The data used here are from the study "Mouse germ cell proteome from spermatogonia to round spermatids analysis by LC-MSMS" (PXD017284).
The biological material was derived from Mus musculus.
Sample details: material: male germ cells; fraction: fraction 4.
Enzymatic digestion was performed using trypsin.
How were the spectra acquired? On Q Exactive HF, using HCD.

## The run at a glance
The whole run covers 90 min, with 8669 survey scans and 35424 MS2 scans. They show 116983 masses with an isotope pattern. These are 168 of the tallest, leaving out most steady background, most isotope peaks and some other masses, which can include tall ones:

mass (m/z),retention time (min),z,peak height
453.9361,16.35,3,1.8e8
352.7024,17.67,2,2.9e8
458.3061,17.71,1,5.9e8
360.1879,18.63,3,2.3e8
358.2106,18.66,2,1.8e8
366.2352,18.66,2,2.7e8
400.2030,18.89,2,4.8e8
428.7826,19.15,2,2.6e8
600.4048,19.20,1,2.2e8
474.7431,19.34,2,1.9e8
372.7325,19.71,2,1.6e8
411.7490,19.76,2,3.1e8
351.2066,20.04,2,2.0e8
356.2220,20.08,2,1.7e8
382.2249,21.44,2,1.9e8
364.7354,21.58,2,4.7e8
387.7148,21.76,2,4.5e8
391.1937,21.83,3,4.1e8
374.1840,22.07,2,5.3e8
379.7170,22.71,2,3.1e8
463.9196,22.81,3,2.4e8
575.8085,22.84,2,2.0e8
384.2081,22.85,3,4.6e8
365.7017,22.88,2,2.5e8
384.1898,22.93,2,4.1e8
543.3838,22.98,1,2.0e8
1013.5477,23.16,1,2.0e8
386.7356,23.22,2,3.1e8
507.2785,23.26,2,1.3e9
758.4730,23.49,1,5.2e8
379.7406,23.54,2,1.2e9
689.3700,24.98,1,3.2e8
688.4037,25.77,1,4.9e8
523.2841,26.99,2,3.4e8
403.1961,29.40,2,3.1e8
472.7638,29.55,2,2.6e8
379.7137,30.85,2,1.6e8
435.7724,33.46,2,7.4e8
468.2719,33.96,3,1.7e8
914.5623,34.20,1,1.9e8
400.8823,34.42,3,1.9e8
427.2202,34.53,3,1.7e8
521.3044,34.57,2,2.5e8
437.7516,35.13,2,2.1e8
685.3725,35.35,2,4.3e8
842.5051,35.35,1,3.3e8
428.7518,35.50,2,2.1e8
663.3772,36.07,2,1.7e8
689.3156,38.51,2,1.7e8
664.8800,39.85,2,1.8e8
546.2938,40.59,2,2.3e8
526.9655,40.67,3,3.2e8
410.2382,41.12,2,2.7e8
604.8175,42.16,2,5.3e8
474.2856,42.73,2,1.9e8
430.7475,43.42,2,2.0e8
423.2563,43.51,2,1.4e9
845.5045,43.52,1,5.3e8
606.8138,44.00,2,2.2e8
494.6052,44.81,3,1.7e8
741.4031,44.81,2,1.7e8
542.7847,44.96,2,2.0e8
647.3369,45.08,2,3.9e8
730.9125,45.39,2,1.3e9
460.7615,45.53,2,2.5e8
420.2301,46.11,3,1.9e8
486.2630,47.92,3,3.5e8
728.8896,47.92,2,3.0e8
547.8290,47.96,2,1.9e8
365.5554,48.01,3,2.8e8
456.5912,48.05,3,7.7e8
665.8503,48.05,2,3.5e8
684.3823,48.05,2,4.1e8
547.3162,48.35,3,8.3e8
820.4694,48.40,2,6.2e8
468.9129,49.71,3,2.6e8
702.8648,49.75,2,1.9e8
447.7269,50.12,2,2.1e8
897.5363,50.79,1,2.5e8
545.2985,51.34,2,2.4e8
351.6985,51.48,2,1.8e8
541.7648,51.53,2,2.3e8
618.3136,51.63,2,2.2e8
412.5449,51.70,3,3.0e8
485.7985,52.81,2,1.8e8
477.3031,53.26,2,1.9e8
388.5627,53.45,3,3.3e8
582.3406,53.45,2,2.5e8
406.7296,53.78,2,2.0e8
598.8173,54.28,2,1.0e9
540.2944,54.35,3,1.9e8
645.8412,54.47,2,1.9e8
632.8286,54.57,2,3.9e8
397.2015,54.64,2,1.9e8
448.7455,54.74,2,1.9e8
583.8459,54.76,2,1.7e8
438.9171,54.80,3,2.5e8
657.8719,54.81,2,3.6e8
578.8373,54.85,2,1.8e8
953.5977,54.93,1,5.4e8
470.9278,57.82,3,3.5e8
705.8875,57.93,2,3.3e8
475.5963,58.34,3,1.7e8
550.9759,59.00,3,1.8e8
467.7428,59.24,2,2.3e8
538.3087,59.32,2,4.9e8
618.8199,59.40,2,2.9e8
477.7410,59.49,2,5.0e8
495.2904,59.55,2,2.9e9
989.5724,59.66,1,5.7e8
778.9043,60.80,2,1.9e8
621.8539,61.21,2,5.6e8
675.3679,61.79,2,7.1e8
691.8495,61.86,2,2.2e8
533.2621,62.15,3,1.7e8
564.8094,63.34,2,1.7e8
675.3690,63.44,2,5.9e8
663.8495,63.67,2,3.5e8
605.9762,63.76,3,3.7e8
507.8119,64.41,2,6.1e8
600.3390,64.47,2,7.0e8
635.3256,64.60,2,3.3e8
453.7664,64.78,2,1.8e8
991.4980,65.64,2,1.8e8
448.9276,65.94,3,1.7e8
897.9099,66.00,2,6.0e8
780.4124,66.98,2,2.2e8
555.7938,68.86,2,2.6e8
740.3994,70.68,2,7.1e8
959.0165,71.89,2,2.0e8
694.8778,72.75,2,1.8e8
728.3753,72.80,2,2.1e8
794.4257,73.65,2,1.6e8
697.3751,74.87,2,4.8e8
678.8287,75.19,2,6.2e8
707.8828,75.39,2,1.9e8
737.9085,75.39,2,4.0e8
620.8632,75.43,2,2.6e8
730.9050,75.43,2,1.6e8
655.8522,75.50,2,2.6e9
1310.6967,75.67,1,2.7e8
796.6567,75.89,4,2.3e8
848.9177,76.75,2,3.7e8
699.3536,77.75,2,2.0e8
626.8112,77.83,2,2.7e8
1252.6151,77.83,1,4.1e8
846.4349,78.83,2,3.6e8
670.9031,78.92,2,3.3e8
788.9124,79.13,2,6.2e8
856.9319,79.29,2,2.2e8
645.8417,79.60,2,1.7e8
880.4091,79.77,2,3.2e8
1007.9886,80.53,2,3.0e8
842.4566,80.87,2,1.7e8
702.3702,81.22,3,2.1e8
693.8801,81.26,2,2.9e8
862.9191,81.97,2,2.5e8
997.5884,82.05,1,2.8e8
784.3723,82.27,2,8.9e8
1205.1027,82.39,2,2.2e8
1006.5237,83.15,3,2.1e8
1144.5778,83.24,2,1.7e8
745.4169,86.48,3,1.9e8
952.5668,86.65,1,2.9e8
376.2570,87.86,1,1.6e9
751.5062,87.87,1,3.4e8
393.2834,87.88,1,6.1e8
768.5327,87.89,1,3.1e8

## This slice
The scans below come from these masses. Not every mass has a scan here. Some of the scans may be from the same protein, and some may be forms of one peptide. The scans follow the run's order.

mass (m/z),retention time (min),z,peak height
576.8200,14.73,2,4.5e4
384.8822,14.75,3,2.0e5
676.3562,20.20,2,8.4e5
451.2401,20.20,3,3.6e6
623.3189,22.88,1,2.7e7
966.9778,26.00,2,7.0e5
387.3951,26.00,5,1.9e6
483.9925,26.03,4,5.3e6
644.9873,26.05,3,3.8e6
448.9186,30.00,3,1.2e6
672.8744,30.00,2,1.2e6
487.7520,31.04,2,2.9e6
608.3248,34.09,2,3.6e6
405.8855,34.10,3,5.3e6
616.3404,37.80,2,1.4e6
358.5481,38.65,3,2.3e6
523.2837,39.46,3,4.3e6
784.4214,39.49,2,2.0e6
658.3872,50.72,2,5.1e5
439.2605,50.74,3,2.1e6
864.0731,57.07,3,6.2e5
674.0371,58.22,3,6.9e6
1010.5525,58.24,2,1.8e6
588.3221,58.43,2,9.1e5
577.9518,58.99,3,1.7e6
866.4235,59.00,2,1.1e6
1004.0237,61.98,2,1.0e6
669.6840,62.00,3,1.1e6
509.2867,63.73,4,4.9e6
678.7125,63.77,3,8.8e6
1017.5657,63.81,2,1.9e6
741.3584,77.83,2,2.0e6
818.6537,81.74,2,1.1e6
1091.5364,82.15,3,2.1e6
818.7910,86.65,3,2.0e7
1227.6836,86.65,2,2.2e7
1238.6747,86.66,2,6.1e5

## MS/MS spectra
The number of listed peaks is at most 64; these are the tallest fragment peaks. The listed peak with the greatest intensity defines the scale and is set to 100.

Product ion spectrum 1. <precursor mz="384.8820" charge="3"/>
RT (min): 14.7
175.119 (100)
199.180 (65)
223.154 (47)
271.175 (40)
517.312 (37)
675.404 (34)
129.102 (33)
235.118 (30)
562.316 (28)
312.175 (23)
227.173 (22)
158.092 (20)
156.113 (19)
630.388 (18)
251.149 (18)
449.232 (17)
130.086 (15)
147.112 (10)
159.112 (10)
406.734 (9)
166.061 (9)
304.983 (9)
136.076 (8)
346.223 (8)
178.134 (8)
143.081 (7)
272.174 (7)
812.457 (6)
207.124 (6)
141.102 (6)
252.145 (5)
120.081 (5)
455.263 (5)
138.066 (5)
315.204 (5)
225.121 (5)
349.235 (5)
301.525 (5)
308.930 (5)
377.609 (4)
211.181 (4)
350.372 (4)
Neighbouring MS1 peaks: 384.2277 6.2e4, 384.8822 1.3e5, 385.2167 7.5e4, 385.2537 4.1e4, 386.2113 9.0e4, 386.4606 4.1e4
Fragment matches:
175.119  y1
312.175  y2
449.232  y3
225.121  y3^2
562.316  y4
675.404  y5
812.457  y6
406.734  y6^2
455.263  y7^2
143.081  b2
158.092  y1-NH3
Call: AATPHLLHHR
Estimated confidence: 99%
From: Zinc finger CCCH domain-containing protein 4 (Zc3h4, Q6ZPZ3)

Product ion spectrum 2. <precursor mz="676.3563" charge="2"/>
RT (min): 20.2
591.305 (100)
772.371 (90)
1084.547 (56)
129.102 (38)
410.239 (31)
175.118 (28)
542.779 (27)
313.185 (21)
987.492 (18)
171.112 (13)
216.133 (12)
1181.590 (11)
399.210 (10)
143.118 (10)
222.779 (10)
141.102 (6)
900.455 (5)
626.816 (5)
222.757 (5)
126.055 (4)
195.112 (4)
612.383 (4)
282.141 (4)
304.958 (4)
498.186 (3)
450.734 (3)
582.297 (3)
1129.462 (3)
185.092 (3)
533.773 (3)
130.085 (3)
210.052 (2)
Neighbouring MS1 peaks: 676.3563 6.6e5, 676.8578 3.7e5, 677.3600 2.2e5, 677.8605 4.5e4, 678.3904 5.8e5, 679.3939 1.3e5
Fragment matches:
175.118  y1
399.210  y3
772.371  y6
900.455  y7
450.734  y7^2
987.492  y8
1084.547  y9
542.779  y9^2
1181.590  y10
591.305  y10^2
626.816  y11^2
171.112  b2
533.773  y9-H2O^2
582.297  y10-H2O^2
143.118  a2
185.092  PS internal
195.112  PP internal
216.133  SK internal
282.141  PPS internal
313.185  PSK internal
410.239  PPSK internal
Call: VAPPSKPFESHR
Estimated confidence: 99%
From: Protein NPAT (Npat, Q8BMA5)

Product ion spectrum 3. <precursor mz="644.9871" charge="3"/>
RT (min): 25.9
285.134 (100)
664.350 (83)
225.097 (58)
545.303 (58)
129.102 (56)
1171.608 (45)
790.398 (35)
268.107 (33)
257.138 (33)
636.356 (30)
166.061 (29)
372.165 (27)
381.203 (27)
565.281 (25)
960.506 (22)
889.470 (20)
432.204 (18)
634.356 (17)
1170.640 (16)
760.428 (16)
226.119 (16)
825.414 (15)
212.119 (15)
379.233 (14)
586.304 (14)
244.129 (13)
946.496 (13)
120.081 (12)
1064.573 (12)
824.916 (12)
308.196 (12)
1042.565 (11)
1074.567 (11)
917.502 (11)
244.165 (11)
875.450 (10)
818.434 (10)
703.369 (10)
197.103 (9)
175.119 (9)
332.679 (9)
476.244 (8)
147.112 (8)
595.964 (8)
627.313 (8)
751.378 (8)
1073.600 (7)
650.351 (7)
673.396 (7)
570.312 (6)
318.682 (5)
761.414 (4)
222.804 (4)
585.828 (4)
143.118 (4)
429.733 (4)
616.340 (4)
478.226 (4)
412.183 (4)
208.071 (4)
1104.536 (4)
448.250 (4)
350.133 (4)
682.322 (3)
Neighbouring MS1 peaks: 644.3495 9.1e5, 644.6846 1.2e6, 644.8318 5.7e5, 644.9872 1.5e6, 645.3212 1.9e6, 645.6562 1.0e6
Fragment matches:
175.119  y1
448.250  y4
545.303  y5
673.396  y6
760.428  y7
875.450  y8
946.496  y9
1171.608  y11
586.304  y11^2
650.351  y12^2
751.378  y14^2
824.916  y15^2
595.964  y16^3
285.134  b2
432.204  b3
257.138  a2
350.133  FSD internal
412.183  PQAD internal
478.226  FSDK internal
120.081  imm(F)
825.414  y15^2 iso1
Call: FHFSDKPQADSKPVSSR
Estimated confidence: 99%
From: Bromodomain adjacent to zinc finger domain protein 1A (Baz1a, O88379)
Probable co-eluting peptide: SHFVAASLSNQK/2 at m/z 644.83, with y1 147.112, b2 225.097, b3 372.165, y4 476.244, y8 818.434, y9 917.502, y10 1064.573

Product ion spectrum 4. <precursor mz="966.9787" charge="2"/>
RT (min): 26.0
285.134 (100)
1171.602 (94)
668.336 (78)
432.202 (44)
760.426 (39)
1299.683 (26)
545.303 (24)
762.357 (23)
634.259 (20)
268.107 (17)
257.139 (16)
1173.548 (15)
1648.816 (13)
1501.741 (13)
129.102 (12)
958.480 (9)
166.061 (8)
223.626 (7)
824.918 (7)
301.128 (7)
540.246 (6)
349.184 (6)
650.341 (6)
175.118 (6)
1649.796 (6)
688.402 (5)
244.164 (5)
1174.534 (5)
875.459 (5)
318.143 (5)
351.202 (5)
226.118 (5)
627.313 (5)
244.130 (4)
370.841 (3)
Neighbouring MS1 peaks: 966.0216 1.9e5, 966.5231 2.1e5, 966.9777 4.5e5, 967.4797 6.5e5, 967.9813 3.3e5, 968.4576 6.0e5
Same neutral mass as scan 3, at another charge and at about the same time. The peaks in common include scan 3's b2, b3, y1, y5, y7, y8, y11 and y15^2.
Fragment matches:
175.118  y1
349.184  y3
545.303  y5
760.426  y7
875.459  y8
1171.602  y11
1299.683  y12
1501.741  y14
1648.816  y15
824.918  y15^2
285.134  b2
432.202  b3
634.259  b5
762.357  b6
1173.548  b10
257.139  a2
958.480  p-NH3^2
226.118  PQ internal
244.130  DK internal
Call: FHFSDKPQADSKPVSSR
Estimated confidence: 99%
From: Bromodomain adjacent to zinc finger domain protein 1A (Baz1a, O88379)

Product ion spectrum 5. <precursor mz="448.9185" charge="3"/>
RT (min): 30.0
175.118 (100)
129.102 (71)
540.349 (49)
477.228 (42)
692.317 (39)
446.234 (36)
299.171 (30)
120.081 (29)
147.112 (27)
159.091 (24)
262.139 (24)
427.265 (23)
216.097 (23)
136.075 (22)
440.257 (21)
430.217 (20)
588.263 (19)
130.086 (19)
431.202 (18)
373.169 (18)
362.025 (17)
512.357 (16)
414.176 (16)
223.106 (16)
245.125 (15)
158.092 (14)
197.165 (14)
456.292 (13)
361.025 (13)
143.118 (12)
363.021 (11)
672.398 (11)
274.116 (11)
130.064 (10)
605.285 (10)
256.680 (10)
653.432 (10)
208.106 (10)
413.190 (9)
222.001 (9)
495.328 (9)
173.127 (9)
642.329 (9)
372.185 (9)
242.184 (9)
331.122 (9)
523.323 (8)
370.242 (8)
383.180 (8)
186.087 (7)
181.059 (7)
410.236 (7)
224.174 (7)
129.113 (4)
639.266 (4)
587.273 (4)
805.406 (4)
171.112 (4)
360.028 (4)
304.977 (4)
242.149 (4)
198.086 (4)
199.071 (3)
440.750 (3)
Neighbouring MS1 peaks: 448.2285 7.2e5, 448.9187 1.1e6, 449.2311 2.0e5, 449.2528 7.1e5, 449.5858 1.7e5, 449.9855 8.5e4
Fragment matches:
147.112  y1
262.139  y2
477.228  y4
605.285  y5
692.317  y6
805.406  y7
242.184  b2
370.242  b3
427.265  b4
540.349  b5
653.432  b6
129.102  y1-H2O
130.086  y1-NH3
372.185  y3-H2O
373.169  y3-NH3
587.273  y5-H2O
588.263  y5-NH3
224.174  b2-H2O
410.236  b4-NH3
523.323  b5-NH3
512.357  a5
299.171  LQG internal
331.122  SQD internal
Call: KLQGILSQSQDK
Estimated confidence: 99%
From: Golgin subfamily A member 4 (Golga4, Q91VW5)

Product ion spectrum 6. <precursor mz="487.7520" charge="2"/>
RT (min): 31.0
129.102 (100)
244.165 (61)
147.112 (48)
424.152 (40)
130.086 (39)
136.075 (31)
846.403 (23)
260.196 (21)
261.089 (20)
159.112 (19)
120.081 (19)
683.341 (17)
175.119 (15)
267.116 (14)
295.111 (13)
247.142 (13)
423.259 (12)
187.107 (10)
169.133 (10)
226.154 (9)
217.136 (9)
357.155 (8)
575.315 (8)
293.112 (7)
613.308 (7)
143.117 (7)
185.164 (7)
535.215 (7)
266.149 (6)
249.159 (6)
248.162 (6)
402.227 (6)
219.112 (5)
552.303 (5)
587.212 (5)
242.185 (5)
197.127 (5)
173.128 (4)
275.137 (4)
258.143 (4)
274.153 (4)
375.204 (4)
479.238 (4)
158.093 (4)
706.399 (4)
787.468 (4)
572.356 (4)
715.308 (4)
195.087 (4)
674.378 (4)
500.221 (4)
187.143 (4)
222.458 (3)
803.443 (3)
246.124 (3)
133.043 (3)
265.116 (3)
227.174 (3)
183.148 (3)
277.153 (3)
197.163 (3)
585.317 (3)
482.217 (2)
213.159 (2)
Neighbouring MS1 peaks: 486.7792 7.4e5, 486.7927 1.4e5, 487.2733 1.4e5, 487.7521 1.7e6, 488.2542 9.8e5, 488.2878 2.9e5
Fragment matches:
147.112  y1
260.196  y2
423.259  y3
552.303  y4
683.341  y5
846.403  y6
715.308  b5
129.102  y1-H2O
130.086  y1-NH3
242.185  y2-H2O
274.153  b2-H2O
275.137  b2-NH3
535.215  b4-NH3
479.238  p-NH3^2
424.152  YME internal
587.212  YMEY internal
136.075  imm(Y)
Call: KYMEYLK
Estimated confidence: 99%
From: Bromodomain adjacent to zinc finger domain protein 1A (Baz1a, O88379)

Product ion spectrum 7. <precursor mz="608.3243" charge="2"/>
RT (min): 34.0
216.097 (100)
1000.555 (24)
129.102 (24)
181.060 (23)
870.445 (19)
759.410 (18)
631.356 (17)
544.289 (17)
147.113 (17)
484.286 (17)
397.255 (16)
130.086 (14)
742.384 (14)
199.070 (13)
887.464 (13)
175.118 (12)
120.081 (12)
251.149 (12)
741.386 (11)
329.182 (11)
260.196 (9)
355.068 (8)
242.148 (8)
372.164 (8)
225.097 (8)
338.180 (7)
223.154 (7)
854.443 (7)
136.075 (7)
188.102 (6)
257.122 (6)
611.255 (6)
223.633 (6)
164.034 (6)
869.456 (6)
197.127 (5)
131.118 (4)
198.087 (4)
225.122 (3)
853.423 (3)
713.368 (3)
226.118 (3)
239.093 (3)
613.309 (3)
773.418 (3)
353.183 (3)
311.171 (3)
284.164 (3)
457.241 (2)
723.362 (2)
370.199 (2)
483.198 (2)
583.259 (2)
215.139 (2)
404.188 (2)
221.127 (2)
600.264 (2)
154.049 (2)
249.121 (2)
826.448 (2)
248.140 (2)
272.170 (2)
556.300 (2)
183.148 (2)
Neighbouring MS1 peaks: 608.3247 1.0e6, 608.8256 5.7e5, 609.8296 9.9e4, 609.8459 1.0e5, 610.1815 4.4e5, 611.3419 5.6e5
Fragment matches:
147.113  y1
260.196  y2
397.255  y3
484.286  y4
631.356  y5
759.410  y6
887.464  y7
1000.555  y8
216.097  b2
329.182  b3
457.241  b4
129.102  y1-H2O
130.086  y1-NH3
742.384  y6-NH3
869.456  y7-H2O
870.445  y7-NH3
556.300  y9-NH3^2
198.087  b2-H2O
199.070  b2-NH3
311.171  b3-H2O
188.102  a2
223.154  HI-CO internal
225.097  SH internal
242.148  QL internal
251.149  HI internal
257.122  QQ internal
338.180  SHI internal
372.164  FSH internal
120.081  imm(F)
Call: SQLQQFSHIK
Estimated confidence: 99%
From: Zinc finger CCCH domain-containing protein 4 (Zc3h4, Q6ZPZ3)

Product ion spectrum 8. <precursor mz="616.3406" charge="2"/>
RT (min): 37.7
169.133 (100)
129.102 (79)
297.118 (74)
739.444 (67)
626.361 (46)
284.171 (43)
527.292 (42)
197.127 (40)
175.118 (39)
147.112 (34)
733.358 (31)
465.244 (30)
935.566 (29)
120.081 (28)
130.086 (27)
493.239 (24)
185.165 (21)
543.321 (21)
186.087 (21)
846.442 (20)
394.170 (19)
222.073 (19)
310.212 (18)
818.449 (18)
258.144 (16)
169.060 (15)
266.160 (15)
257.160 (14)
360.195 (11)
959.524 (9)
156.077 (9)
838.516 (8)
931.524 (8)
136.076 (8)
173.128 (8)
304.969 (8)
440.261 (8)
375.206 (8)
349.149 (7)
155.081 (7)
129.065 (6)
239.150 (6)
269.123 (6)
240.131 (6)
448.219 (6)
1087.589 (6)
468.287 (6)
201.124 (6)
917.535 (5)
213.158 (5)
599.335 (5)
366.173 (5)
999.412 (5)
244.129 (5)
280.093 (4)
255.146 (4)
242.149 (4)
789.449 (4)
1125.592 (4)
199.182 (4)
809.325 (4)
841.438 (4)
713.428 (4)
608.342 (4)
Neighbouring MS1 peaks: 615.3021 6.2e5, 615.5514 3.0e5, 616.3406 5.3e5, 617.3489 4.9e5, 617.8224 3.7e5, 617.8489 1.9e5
Fragment matches:
147.112  y1
284.171  y2
440.261  y4
527.292  y5
626.361  y6
739.444  y7
838.516  y8
935.566  y9
468.287  y9^2
169.060  b2
297.118  b3
394.170  b4
493.239  b5
129.102  y1-H2O
130.086  y1-NH3
266.160  y2-H2O
280.093  b3-NH3
269.123  a3
366.173  a4
465.244  a5
244.129  VSG internal
310.212  PVL internal
Call: [Gln->pyro-Glu]-QGQPVLVSGVHK
Estimated confidence: 99%
From: Lysine-specific demethylase 3B (Kdm3b, Q6ZPY7)

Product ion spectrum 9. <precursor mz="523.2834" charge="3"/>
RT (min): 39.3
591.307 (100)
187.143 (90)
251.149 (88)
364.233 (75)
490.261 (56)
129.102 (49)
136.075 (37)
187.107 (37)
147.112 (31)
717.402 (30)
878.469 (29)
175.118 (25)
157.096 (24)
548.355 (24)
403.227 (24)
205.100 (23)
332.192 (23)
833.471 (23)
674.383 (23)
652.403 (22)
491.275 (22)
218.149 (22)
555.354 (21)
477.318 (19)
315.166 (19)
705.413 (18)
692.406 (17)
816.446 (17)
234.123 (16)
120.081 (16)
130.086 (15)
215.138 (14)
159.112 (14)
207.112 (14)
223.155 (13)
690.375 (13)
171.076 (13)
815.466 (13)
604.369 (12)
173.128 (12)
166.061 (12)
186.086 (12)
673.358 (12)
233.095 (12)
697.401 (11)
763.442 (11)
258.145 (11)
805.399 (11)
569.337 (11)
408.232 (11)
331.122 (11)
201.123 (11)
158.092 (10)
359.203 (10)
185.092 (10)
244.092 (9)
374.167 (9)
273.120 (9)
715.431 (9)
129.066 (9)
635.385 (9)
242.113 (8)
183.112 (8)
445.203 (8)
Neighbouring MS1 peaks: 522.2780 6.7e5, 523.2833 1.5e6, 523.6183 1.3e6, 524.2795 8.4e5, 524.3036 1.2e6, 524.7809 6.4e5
Fragment matches:
147.112  y1
218.149  y2
332.192  y3
403.227  y4
490.261  y5
591.307  y6
690.375  y7
805.399  y8
251.149  b2
364.233  b3
477.318  b4
548.355  b5
635.385  b6
692.406  b7
763.442  b8
878.469  b9
129.102  y1-H2O
130.086  y1-NH3
201.123  y2-NH3
315.166  y3-NH3
223.155  a2
129.066  GA internal
158.092  AN-CO internal
186.086  AN internal
244.092  GAD internal
273.120  SAN internal
331.122  SGAD internal
374.167  TSAN internal
Call: LHILASGADVTSANAK
Estimated confidence: 99%
From: Bromodomain adjacent to zinc finger domain protein 1A (Baz1a, O88379)

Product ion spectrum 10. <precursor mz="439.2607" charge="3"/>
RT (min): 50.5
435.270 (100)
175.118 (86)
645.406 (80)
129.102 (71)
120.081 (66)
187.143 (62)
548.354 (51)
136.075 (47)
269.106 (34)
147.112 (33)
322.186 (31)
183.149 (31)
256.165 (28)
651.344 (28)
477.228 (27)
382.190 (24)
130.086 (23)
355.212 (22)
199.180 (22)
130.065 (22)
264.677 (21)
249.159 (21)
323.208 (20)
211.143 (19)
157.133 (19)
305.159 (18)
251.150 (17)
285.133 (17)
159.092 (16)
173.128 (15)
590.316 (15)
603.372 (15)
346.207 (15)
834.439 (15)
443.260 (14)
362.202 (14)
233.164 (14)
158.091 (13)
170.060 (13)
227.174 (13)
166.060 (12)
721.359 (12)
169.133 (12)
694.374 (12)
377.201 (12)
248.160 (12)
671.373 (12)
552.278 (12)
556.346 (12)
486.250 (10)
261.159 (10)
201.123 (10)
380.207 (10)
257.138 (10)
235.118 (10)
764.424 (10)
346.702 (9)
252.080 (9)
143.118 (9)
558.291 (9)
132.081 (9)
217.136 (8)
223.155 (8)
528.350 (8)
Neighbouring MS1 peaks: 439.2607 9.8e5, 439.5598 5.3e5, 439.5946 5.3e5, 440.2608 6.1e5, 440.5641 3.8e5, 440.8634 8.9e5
Fragment matches:
175.118  y1
322.186  y2
435.270  y3
548.354  y4
645.406  y5
323.208  y5^2
129.102  b2^2
443.260  b4
556.346  b5
671.373  b6
158.091  y1-NH3
305.159  y2-NH3
528.350  a5
120.081  imm(F)
Call: KKDAIDPLLFR
Estimated confidence: 99%
From: Bromodomain adjacent to zinc finger domain protein 1A (Baz1a, O88379)

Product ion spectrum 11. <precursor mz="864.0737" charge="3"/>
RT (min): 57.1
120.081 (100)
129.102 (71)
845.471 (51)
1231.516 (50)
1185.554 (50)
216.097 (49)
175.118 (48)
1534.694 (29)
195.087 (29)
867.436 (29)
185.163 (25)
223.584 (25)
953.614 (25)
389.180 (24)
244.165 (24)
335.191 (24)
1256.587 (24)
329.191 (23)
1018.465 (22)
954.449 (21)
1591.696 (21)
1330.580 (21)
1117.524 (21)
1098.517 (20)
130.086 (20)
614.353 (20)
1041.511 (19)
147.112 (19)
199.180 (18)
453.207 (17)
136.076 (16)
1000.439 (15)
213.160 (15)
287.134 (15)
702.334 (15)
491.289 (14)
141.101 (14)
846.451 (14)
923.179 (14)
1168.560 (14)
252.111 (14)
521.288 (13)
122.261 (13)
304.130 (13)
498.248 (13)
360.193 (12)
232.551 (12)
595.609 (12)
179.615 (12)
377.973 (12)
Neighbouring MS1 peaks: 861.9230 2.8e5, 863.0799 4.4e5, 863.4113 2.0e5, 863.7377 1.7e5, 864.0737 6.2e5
Fragment matches:
147.112  y1
335.191  y3
521.288  y5
867.436  y9
1041.511  y11
1098.517  y12
1185.554  y13
1256.587  y14
453.207  b4
1018.465  b9
1117.524  b10
702.334  b13^2
129.102  y1-H2O
130.086  y1-NH3
1000.439  b9-H2O
216.097  ASG internal
287.134  SQA internal
120.081  imm(F)
Call: VEHSPFSSFVSQASGSSSSATSVTSK isolated at M+2
Estimated confidence: 90%
From: Lysine-specific demethylase 3B (Kdm3b, Q6ZPY7)

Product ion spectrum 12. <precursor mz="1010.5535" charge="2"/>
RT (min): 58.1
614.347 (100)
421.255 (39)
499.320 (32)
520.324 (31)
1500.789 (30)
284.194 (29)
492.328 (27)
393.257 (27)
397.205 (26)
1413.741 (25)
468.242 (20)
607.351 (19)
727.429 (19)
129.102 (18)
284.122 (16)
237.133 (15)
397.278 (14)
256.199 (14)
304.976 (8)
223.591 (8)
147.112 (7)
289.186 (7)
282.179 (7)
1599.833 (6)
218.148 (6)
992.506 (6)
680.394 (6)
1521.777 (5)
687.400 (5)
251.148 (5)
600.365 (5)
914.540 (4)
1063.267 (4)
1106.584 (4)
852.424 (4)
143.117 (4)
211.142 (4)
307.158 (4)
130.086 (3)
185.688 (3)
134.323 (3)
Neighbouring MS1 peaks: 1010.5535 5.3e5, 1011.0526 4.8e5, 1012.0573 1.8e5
Fragment matches:
147.112  y1
218.148  y2
289.186  y3
499.320  y5
600.365  y6
687.400  y7
914.540  y9
1413.741  y14
1500.789  y15
1599.833  y16
284.194  b3
421.255  b4
520.324  b5
607.351  b6
1106.584  b11
1521.777  b15
129.102  y1-H2O
130.086  y1-NH3
143.117  a2
256.199  a3
393.257  a4
492.328  a5
211.142  PL internal
237.133  HV internal
251.148  LH internal
282.179  PLA internal
Call: LGLHVSPSTVDQVSTPLAAK
Estimated confidence: 99%
From: Bromodomain adjacent to zinc finger domain protein 1A (Baz1a, O88379)

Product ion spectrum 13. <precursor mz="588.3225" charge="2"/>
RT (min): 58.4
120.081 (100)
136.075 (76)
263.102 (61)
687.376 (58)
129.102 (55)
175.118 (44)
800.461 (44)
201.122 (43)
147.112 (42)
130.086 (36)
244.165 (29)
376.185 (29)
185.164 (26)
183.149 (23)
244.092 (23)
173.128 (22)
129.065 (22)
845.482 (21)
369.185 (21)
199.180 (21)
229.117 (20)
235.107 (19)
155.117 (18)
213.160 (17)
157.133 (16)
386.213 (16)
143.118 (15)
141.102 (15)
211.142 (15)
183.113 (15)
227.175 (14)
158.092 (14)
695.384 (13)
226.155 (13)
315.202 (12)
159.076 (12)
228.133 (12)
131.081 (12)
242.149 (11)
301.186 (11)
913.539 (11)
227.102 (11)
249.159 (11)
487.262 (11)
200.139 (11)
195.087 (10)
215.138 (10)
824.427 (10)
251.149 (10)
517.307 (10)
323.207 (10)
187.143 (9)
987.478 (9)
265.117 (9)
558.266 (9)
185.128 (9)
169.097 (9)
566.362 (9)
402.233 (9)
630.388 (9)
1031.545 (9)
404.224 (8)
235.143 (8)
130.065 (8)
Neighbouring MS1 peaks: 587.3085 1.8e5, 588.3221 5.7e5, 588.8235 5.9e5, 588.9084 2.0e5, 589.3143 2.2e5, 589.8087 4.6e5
Fragment matches:
175.118  y1
386.213  y3
487.262  y4
687.376  y6
800.461  y7
913.539  y8
263.102  b2
376.185  b3
158.092  y1-NH3
369.185  y3-NH3
235.107  a2
120.081  imm(F)
Call: FDILVTTPNR
Estimated confidence: 99%
From: Probable ATP-dependent RNA helicase DDX52 (Ddx52, Q8K301)

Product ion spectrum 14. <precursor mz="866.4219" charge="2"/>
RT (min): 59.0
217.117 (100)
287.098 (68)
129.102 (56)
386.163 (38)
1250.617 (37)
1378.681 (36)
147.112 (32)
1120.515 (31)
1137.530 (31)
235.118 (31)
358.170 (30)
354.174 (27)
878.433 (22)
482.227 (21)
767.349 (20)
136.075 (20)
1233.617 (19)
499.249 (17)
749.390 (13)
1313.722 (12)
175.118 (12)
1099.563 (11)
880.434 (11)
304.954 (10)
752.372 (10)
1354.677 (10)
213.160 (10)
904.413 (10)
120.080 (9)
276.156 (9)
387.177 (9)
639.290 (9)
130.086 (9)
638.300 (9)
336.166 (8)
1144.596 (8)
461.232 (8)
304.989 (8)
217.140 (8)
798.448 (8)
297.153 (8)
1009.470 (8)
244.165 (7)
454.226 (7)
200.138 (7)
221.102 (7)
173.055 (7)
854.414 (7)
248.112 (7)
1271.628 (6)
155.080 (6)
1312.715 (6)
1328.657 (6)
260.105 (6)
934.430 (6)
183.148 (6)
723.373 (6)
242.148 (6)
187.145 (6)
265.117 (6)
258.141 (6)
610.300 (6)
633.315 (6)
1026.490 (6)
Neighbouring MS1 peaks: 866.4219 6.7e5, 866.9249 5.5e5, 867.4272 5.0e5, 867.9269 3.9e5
Fragment matches:
217.117  y2
354.174  y3
723.373  y6
854.414  y7
1120.515  y9
173.055  b2
287.098  b3
386.163  b4
499.249  b5
749.390  b7
878.433  b8
1009.470  b9
1137.530  b10
1250.617  b11
1378.681  b12
336.166  y3-H2O
358.170  a4
213.160  VL internal
235.118  HP internal
242.148  QI internal
260.105  MQ internal
Call: DGNVLLHEMQIQHPT
Estimated confidence: 99%
From: T-complex protein 1 subunit zeta (Cct6a, P80317) (or a close relative)

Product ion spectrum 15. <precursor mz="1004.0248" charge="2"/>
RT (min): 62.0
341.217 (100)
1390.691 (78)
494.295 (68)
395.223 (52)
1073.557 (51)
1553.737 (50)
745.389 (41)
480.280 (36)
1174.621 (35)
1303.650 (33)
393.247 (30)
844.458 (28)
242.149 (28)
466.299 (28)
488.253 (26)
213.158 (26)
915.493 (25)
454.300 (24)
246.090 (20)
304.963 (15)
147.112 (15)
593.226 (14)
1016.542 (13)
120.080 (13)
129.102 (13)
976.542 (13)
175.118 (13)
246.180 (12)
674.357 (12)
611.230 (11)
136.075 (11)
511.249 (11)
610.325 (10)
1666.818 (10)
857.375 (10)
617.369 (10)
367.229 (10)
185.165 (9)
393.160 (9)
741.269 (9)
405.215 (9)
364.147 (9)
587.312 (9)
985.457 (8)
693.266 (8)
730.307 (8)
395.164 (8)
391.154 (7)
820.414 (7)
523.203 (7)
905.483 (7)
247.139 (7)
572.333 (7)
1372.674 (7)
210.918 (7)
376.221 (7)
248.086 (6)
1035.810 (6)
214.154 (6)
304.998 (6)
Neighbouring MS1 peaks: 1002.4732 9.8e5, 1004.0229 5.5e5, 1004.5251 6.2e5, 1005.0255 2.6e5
Fragment matches:
175.118  y1
488.253  y5
587.312  y6
674.357  y7
745.389  y8
844.458  y9
915.493  y10
1016.542  y11
1073.557  y12
1174.621  y13
1303.650  y14
1390.691  y15
1553.737  y16
1666.818  y17
213.158  b2
341.217  b3
454.300  b4
617.369  b5
1372.674  y15-H2O
185.165  a2
214.154  LQ-CO internal
242.149  LQ internal
136.075  imm(Y)
Call: VLQLYSETGTAVASVGAGQR
Estimated confidence: 99%
From: Alanine--tRNA ligase, mitochondrial (Aars2, Q14CH7)

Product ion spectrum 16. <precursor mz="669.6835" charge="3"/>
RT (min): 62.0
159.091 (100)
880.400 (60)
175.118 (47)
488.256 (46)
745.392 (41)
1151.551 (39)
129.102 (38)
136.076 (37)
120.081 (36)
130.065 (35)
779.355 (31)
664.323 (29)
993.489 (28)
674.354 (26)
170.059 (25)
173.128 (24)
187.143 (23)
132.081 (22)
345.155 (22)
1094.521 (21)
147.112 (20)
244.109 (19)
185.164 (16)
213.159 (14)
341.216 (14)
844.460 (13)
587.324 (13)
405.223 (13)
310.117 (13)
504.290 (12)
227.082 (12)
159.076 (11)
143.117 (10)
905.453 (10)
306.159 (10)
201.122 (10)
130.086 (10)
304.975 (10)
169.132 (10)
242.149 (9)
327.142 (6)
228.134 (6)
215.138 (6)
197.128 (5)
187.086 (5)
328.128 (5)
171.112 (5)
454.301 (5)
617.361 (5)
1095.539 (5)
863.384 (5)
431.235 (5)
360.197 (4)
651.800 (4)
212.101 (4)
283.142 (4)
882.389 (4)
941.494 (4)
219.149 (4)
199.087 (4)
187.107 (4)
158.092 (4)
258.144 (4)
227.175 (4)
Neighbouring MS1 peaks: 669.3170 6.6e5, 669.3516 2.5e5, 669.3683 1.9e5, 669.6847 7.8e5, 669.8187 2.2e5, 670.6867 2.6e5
The same neutral mass as scan 15, at another charge and at about the same time. The peaks in common include that scan's b4, b5, y1, y5, y6, y7, y8 and y9.
Fragment matches:
175.118  y1
360.197  y3
431.235  y4
488.256  y5
587.324  y6
674.354  y7
745.392  y8
844.460  y9
213.159  b2
341.216  b3
454.301  b4
617.361  b5
158.092  y1-NH3
185.164  a2
228.134  VGA internal
242.149  AVA internal
258.144  VAS internal
136.076  imm(Y)
Call: VLQLYSETGTAVASVGAGQR
Estimated confidence: 99%
From: Alanine--tRNA ligase, mitochondrial (Aars2, Q14CH7)

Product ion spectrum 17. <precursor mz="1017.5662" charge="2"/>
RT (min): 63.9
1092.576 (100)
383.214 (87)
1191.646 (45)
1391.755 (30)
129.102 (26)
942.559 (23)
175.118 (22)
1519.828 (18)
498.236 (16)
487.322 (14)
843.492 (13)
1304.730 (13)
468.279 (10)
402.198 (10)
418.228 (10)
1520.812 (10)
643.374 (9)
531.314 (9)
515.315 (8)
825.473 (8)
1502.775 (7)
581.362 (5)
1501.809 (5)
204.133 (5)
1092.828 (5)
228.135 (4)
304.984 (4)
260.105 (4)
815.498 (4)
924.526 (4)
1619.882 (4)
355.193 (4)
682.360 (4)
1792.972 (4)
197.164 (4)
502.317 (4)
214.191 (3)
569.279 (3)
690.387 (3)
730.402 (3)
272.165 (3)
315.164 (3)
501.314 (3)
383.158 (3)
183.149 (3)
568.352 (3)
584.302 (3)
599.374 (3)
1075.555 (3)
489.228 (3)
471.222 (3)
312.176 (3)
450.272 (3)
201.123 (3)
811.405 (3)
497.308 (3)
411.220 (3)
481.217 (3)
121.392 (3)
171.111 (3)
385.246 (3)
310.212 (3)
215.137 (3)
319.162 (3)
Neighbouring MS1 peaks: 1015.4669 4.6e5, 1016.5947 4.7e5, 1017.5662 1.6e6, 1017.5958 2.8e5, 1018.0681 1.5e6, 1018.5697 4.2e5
Fragment matches:
175.118  y1
312.176  y2
383.214  y3
498.236  y4
569.279  y5
682.360  y6
811.405  y7
1092.576  y10
1191.646  y11
1304.730  y12
1391.755  y13
1519.828  y14
1792.972  y17
515.315  b5
643.374  b6
730.402  b7
843.492  b8
942.559  b9
481.217  y4-NH3
1075.555  y10-NH3
1501.809  y14-H2O
1502.775  y14-NH3
497.308  b5-H2O
825.473  b8-H2O
214.191  a2
487.322  a5
815.498  a8
201.123  IS internal
228.135  VQ internal
310.212  IVP internal
315.164  SVQ internal
402.198  SSVQ internal
411.220  PALE internal
Call: KISSVQSIVPALEIAN[Deamidated]AHR
Estimated confidence: 99%
From: 60 kDa heat shock protein, mitochondrial (Hspd1, P63038)

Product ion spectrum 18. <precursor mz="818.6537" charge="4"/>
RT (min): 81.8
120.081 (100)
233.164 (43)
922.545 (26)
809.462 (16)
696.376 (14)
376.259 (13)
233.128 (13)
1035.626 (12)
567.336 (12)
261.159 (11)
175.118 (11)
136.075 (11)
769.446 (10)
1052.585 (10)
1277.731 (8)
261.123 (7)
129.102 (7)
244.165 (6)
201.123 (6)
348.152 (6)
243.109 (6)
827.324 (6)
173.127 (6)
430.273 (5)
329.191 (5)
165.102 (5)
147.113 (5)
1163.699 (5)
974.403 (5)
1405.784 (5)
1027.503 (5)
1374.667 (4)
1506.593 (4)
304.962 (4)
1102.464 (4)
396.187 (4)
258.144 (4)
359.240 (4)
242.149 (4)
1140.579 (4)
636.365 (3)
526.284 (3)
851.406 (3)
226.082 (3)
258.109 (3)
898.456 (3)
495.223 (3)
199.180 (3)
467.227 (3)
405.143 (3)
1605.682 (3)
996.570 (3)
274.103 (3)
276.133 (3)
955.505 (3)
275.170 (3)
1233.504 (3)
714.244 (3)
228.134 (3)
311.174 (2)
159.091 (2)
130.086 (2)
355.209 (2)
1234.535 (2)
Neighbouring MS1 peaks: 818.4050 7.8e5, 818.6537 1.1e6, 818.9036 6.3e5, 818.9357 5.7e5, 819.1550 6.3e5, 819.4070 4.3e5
Fragment matches:
175.118  y1
359.240  y3
430.273  y4
567.336  y5
696.376  y6
809.462  y7
922.545  y8
1035.626  y9
1163.699  y10
1277.731  y11
1405.784  y12
261.159  b2
974.403  b9
1140.579  y20-NH3^2
233.164  a2
173.127  LS-CO internal
201.123  LS internal
228.134  VQ internal
242.149  QI internal
243.109  QN internal
274.103  SDA internal
276.133  FQ internal
405.143  MGTD internal
120.081  imm(F)
Call: FLSDAN[Deamidated]GMHLFQMGTDVQNQILLEHAALR isolated at M+1
Estimated confidence: 90%
From: Lysine-specific demethylase 3B (Kdm3b, Q6ZPY7)

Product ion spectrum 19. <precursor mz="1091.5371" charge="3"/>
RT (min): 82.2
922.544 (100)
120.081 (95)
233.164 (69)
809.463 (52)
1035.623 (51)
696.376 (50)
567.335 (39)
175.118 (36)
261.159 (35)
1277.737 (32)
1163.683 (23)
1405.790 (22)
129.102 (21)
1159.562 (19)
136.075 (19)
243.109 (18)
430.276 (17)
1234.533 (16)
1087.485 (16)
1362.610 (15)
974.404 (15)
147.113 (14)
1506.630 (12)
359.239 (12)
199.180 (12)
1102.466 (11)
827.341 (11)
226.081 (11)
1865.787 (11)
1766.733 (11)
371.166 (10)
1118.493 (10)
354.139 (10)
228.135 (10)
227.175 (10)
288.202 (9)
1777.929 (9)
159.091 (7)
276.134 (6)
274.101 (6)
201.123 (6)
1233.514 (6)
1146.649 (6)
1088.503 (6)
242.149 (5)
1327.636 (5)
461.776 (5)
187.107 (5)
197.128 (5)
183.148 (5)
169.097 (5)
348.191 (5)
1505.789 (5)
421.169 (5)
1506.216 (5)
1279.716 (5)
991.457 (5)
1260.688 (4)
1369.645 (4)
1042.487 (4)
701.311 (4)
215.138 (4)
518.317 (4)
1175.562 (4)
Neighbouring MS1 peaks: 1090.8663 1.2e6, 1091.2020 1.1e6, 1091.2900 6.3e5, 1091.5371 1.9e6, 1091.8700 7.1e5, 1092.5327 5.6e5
Fragment matches:
175.118  y1
288.202  y2
359.239  y3
430.276  y4
567.335  y5
696.376  y6
809.463  y7
922.544  y8
461.776  y8^2
1035.623  y9
518.317  y9^2
1163.683  y10
1277.737  y11
1405.790  y12
261.159  b2
348.191  b3
974.404  b9
1087.485  b10
1362.610  b12
1766.733  b16
1118.493  b20^2
1146.649  y10-NH3
233.164  a2
199.180  IL-CO internal
201.123  LS internal
227.175  IL internal
228.135  VQ internal
242.149  QI internal
243.109  QN internal
274.101  SDA internal
276.134  FQ internal
371.166  QNQ internal
120.081  imm(F)
Call: FLSDAN[Deamidated]GMHLFQMGTDVQNQILLEHAALR isolated at M+2
Estimated confidence: 90%
From: Lysine-specific demethylase 3B (Kdm3b, Q6ZPY7)

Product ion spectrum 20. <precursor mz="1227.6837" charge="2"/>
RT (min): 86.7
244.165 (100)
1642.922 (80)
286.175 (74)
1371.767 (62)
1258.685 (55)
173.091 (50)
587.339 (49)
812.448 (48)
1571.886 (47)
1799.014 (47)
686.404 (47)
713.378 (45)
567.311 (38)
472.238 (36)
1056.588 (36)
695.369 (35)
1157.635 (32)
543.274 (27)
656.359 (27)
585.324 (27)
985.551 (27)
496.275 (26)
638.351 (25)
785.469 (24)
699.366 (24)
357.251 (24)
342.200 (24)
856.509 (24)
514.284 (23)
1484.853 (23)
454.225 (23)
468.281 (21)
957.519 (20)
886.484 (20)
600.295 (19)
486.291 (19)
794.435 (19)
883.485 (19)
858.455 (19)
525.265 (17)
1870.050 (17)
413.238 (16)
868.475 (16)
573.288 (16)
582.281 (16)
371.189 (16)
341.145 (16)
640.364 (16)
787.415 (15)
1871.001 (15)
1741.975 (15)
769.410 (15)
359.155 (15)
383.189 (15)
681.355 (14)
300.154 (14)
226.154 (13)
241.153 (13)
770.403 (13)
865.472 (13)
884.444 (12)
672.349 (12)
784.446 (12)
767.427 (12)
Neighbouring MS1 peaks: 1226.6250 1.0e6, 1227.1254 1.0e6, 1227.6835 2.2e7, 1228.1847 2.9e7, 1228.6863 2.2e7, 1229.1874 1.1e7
Fragment matches:
244.165  y2
357.251  y3
486.291  y4
587.339  y5
686.404  y6
785.469  y7
856.509  y8
985.551  y9
1056.588  y10
1157.635  y11
1258.685  y12
1371.767  y13
1484.853  y14
1571.886  y15
1642.922  y16
1741.975  y17
1799.014  y18
1870.050  y19
173.091  b2
286.175  b3
514.284  b5
585.324  b6
656.359  b7
713.378  b8
812.448  b9
883.485  b10
226.154  y2-H2O
468.281  y4-H2O
496.275  b5-H2O
567.311  b6-H2O
638.351  b7-H2O
695.369  b8-H2O
794.435  b9-H2O
865.472  b10-H2O
300.154  LDA internal
342.200  LLD internal
371.189  LDAA internal
413.238  ALLD internal
Call: TALLDAAGVASLLTTAEAVVTEIPK
Estimated confidence: 99%
From: 60 kDa heat shock protein, mitochondrial (Hspd1, P63038)

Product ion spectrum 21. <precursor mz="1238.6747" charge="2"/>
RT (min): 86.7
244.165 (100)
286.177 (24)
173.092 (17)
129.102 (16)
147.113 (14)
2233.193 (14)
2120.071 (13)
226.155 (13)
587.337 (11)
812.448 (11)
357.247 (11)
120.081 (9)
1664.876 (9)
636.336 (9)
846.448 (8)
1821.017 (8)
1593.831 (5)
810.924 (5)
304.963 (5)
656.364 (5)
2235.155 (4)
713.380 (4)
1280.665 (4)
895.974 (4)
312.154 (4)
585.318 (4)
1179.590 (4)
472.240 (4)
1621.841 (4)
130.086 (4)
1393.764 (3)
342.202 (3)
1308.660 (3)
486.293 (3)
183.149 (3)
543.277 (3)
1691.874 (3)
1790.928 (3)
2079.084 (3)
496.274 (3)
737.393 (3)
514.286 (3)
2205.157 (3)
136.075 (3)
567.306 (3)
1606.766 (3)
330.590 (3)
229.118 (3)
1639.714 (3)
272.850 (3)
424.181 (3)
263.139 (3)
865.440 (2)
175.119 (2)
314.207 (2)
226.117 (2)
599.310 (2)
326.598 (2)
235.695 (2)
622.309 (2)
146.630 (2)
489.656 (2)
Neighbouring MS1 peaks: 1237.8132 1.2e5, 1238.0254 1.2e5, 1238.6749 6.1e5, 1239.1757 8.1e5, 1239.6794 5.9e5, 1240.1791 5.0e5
Relative to scan 20, this peptide measures about 21.98 Da heavier. Recurring here: scan 20's b6, b7, b8, b9, y2, y3, y4 and y5. Shifted by that mass: that scan's y12 to 1280.665, y13 to 1393.764, y16 to 1664.876, y18 to 1821.017.
Fragment matches:
147.113  y1
244.165  y2
357.247  y3
486.293  y4
587.337  y5
1280.665  y12
1393.764  y13
1664.876  y16
1821.017  y18
173.092  b2
286.177  b3
514.286  b5
585.318  b6
656.364  b7
713.380  b8
812.448  b9
1691.874  b18
1790.928  b19
2120.071  b22
2233.193  b23
129.102  y1-H2O
130.086  y1-NH3
226.155  y2-H2O
496.274  b5-H2O
567.306  b6-H2O
229.118  LD internal
314.207  SLL internal
342.202  LLD internal
Call: TALLDAAGVASLLTTAEAVVTEIPK, carrying a sodium ion in place of a proton (+21.982 Da) at an undetermined site
Estimated confidence: 90%
From: 60 kDa heat shock protein, mitochondrial (Hspd1, P63038)

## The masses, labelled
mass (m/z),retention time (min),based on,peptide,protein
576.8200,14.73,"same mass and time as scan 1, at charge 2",AATPHLLHHR,Zc3h4
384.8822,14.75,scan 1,AATPHLLHHR,Zc3h4
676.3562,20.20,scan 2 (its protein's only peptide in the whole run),VAPPSKPFESHR,Npat (rests on one peptide)
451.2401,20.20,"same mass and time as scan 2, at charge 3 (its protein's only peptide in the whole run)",VAPPSKPFESHR,Npat (rests on one peptide)
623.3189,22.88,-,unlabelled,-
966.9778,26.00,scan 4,FHFSDKPQADSKPVSSR,Baz1a
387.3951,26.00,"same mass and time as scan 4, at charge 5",FHFSDKPQADSKPVSSR,Baz1a
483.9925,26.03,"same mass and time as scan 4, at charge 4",FHFSDKPQADSKPVSSR,Baz1a
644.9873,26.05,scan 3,FHFSDKPQADSKPVSSR,Baz1a
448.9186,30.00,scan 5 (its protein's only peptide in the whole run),KLQGILSQSQDK,Golga4 (rests on one peptide)
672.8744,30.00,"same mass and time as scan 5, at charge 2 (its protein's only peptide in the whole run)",KLQGILSQSQDK,Golga4 (rests on one peptide)
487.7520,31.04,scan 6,KYMEYLK,Baz1a
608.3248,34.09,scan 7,SQLQQFSHIK,Zc3h4
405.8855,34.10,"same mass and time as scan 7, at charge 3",SQLQQFSHIK,Zc3h4
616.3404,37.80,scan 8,[Gln->pyro-Glu]-QGQPVLVSGVHK,Kdm3b
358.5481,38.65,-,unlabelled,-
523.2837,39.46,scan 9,LHILASGADVTSANAK,Baz1a
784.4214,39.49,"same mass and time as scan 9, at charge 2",LHILASGADVTSANAK,Baz1a
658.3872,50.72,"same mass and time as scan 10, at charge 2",KKDAIDPLLFR,Baz1a
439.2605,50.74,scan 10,KKDAIDPLLFR,Baz1a
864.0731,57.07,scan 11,VEHSPFSSFVSQASGSSSSATSVTSK isolated at M+2,Kdm3b
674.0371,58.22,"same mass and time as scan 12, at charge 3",LGLHVSPSTVDQVSTPLAAK,Baz1a
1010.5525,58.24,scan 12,LGLHVSPSTVDQVSTPLAAK,Baz1a
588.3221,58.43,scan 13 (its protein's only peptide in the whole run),FDILVTTPNR,Ddx52 (rests on one peptide)
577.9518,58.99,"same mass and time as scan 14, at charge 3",DGNVLLHEMQIQHPT,Cct6a (or a close relative)
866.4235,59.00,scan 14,DGNVLLHEMQIQHPT,Cct6a (or a close relative)
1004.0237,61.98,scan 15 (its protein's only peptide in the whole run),VLQLYSETGTAVASVGAGQR,Aars2 (rests on one peptide)
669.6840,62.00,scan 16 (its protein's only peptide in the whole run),VLQLYSETGTAVASVGAGQR,Aars2 (rests on one peptide)
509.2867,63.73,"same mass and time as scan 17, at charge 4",KISSVQSIVPALEIAN[Deamidated]AHR,Hspd1
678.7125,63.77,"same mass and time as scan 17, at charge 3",KISSVQSIVPALEIAN[Deamidated]AHR,Hspd1
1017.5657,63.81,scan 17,KISSVQSIVPALEIAN[Deamidated]AHR,Hspd1
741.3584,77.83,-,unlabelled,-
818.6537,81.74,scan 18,FLSDAN[Deamidated]GMHLFQMGTDVQNQILLEHAALR isolated at M+1,Kdm3b
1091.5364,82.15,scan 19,FLSDAN[Deamidated]GMHLFQMGTDVQNQILLEHAALR isolated at M+2,Kdm3b
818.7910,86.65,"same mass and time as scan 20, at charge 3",TALLDAAGVASLLTTAEAVVTEIPK,Hspd1
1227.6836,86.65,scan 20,TALLDAAGVASLLTTAEAVVTEIPK,Hspd1
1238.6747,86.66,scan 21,TALLDAAGVASLLTTAEAVVTEIPK + a sodium ion in place of a proton (+21.982 Da) (site open),Hspd1

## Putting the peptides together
- Scans 1 and 7: 2 peptides of Zinc finger CCCH domain-containing protein 4 (Zc3h4, Q6ZPZ3). These scans cover residues 38-47 and 961-970 of its 1304 residues.
- Scans 3, 4, 6, 9, 10 and 12: 5 peptides of Bromodomain adjacent to zinc finger domain protein 1A (Baz1a, O88379). These scans cover residues 181-191, 387-393, 556-571, 943-959 and 1532-1551 of its 1555 residues.
- Scans 8, 11, 18 and 19: 3 peptides of Lysine-specific demethylase 3B (Kdm3b, Q6ZPY7). These scans cover residues 148-176, 645-670 and 1412-1423 of its 1762 residues.
- Scans 17, 20 and 21: 2 peptides of 60 kDa heat shock protein, mitochondrial (Hspd1, P63038). These scans cover residues 250-268 and 527-551 of its 573 residues.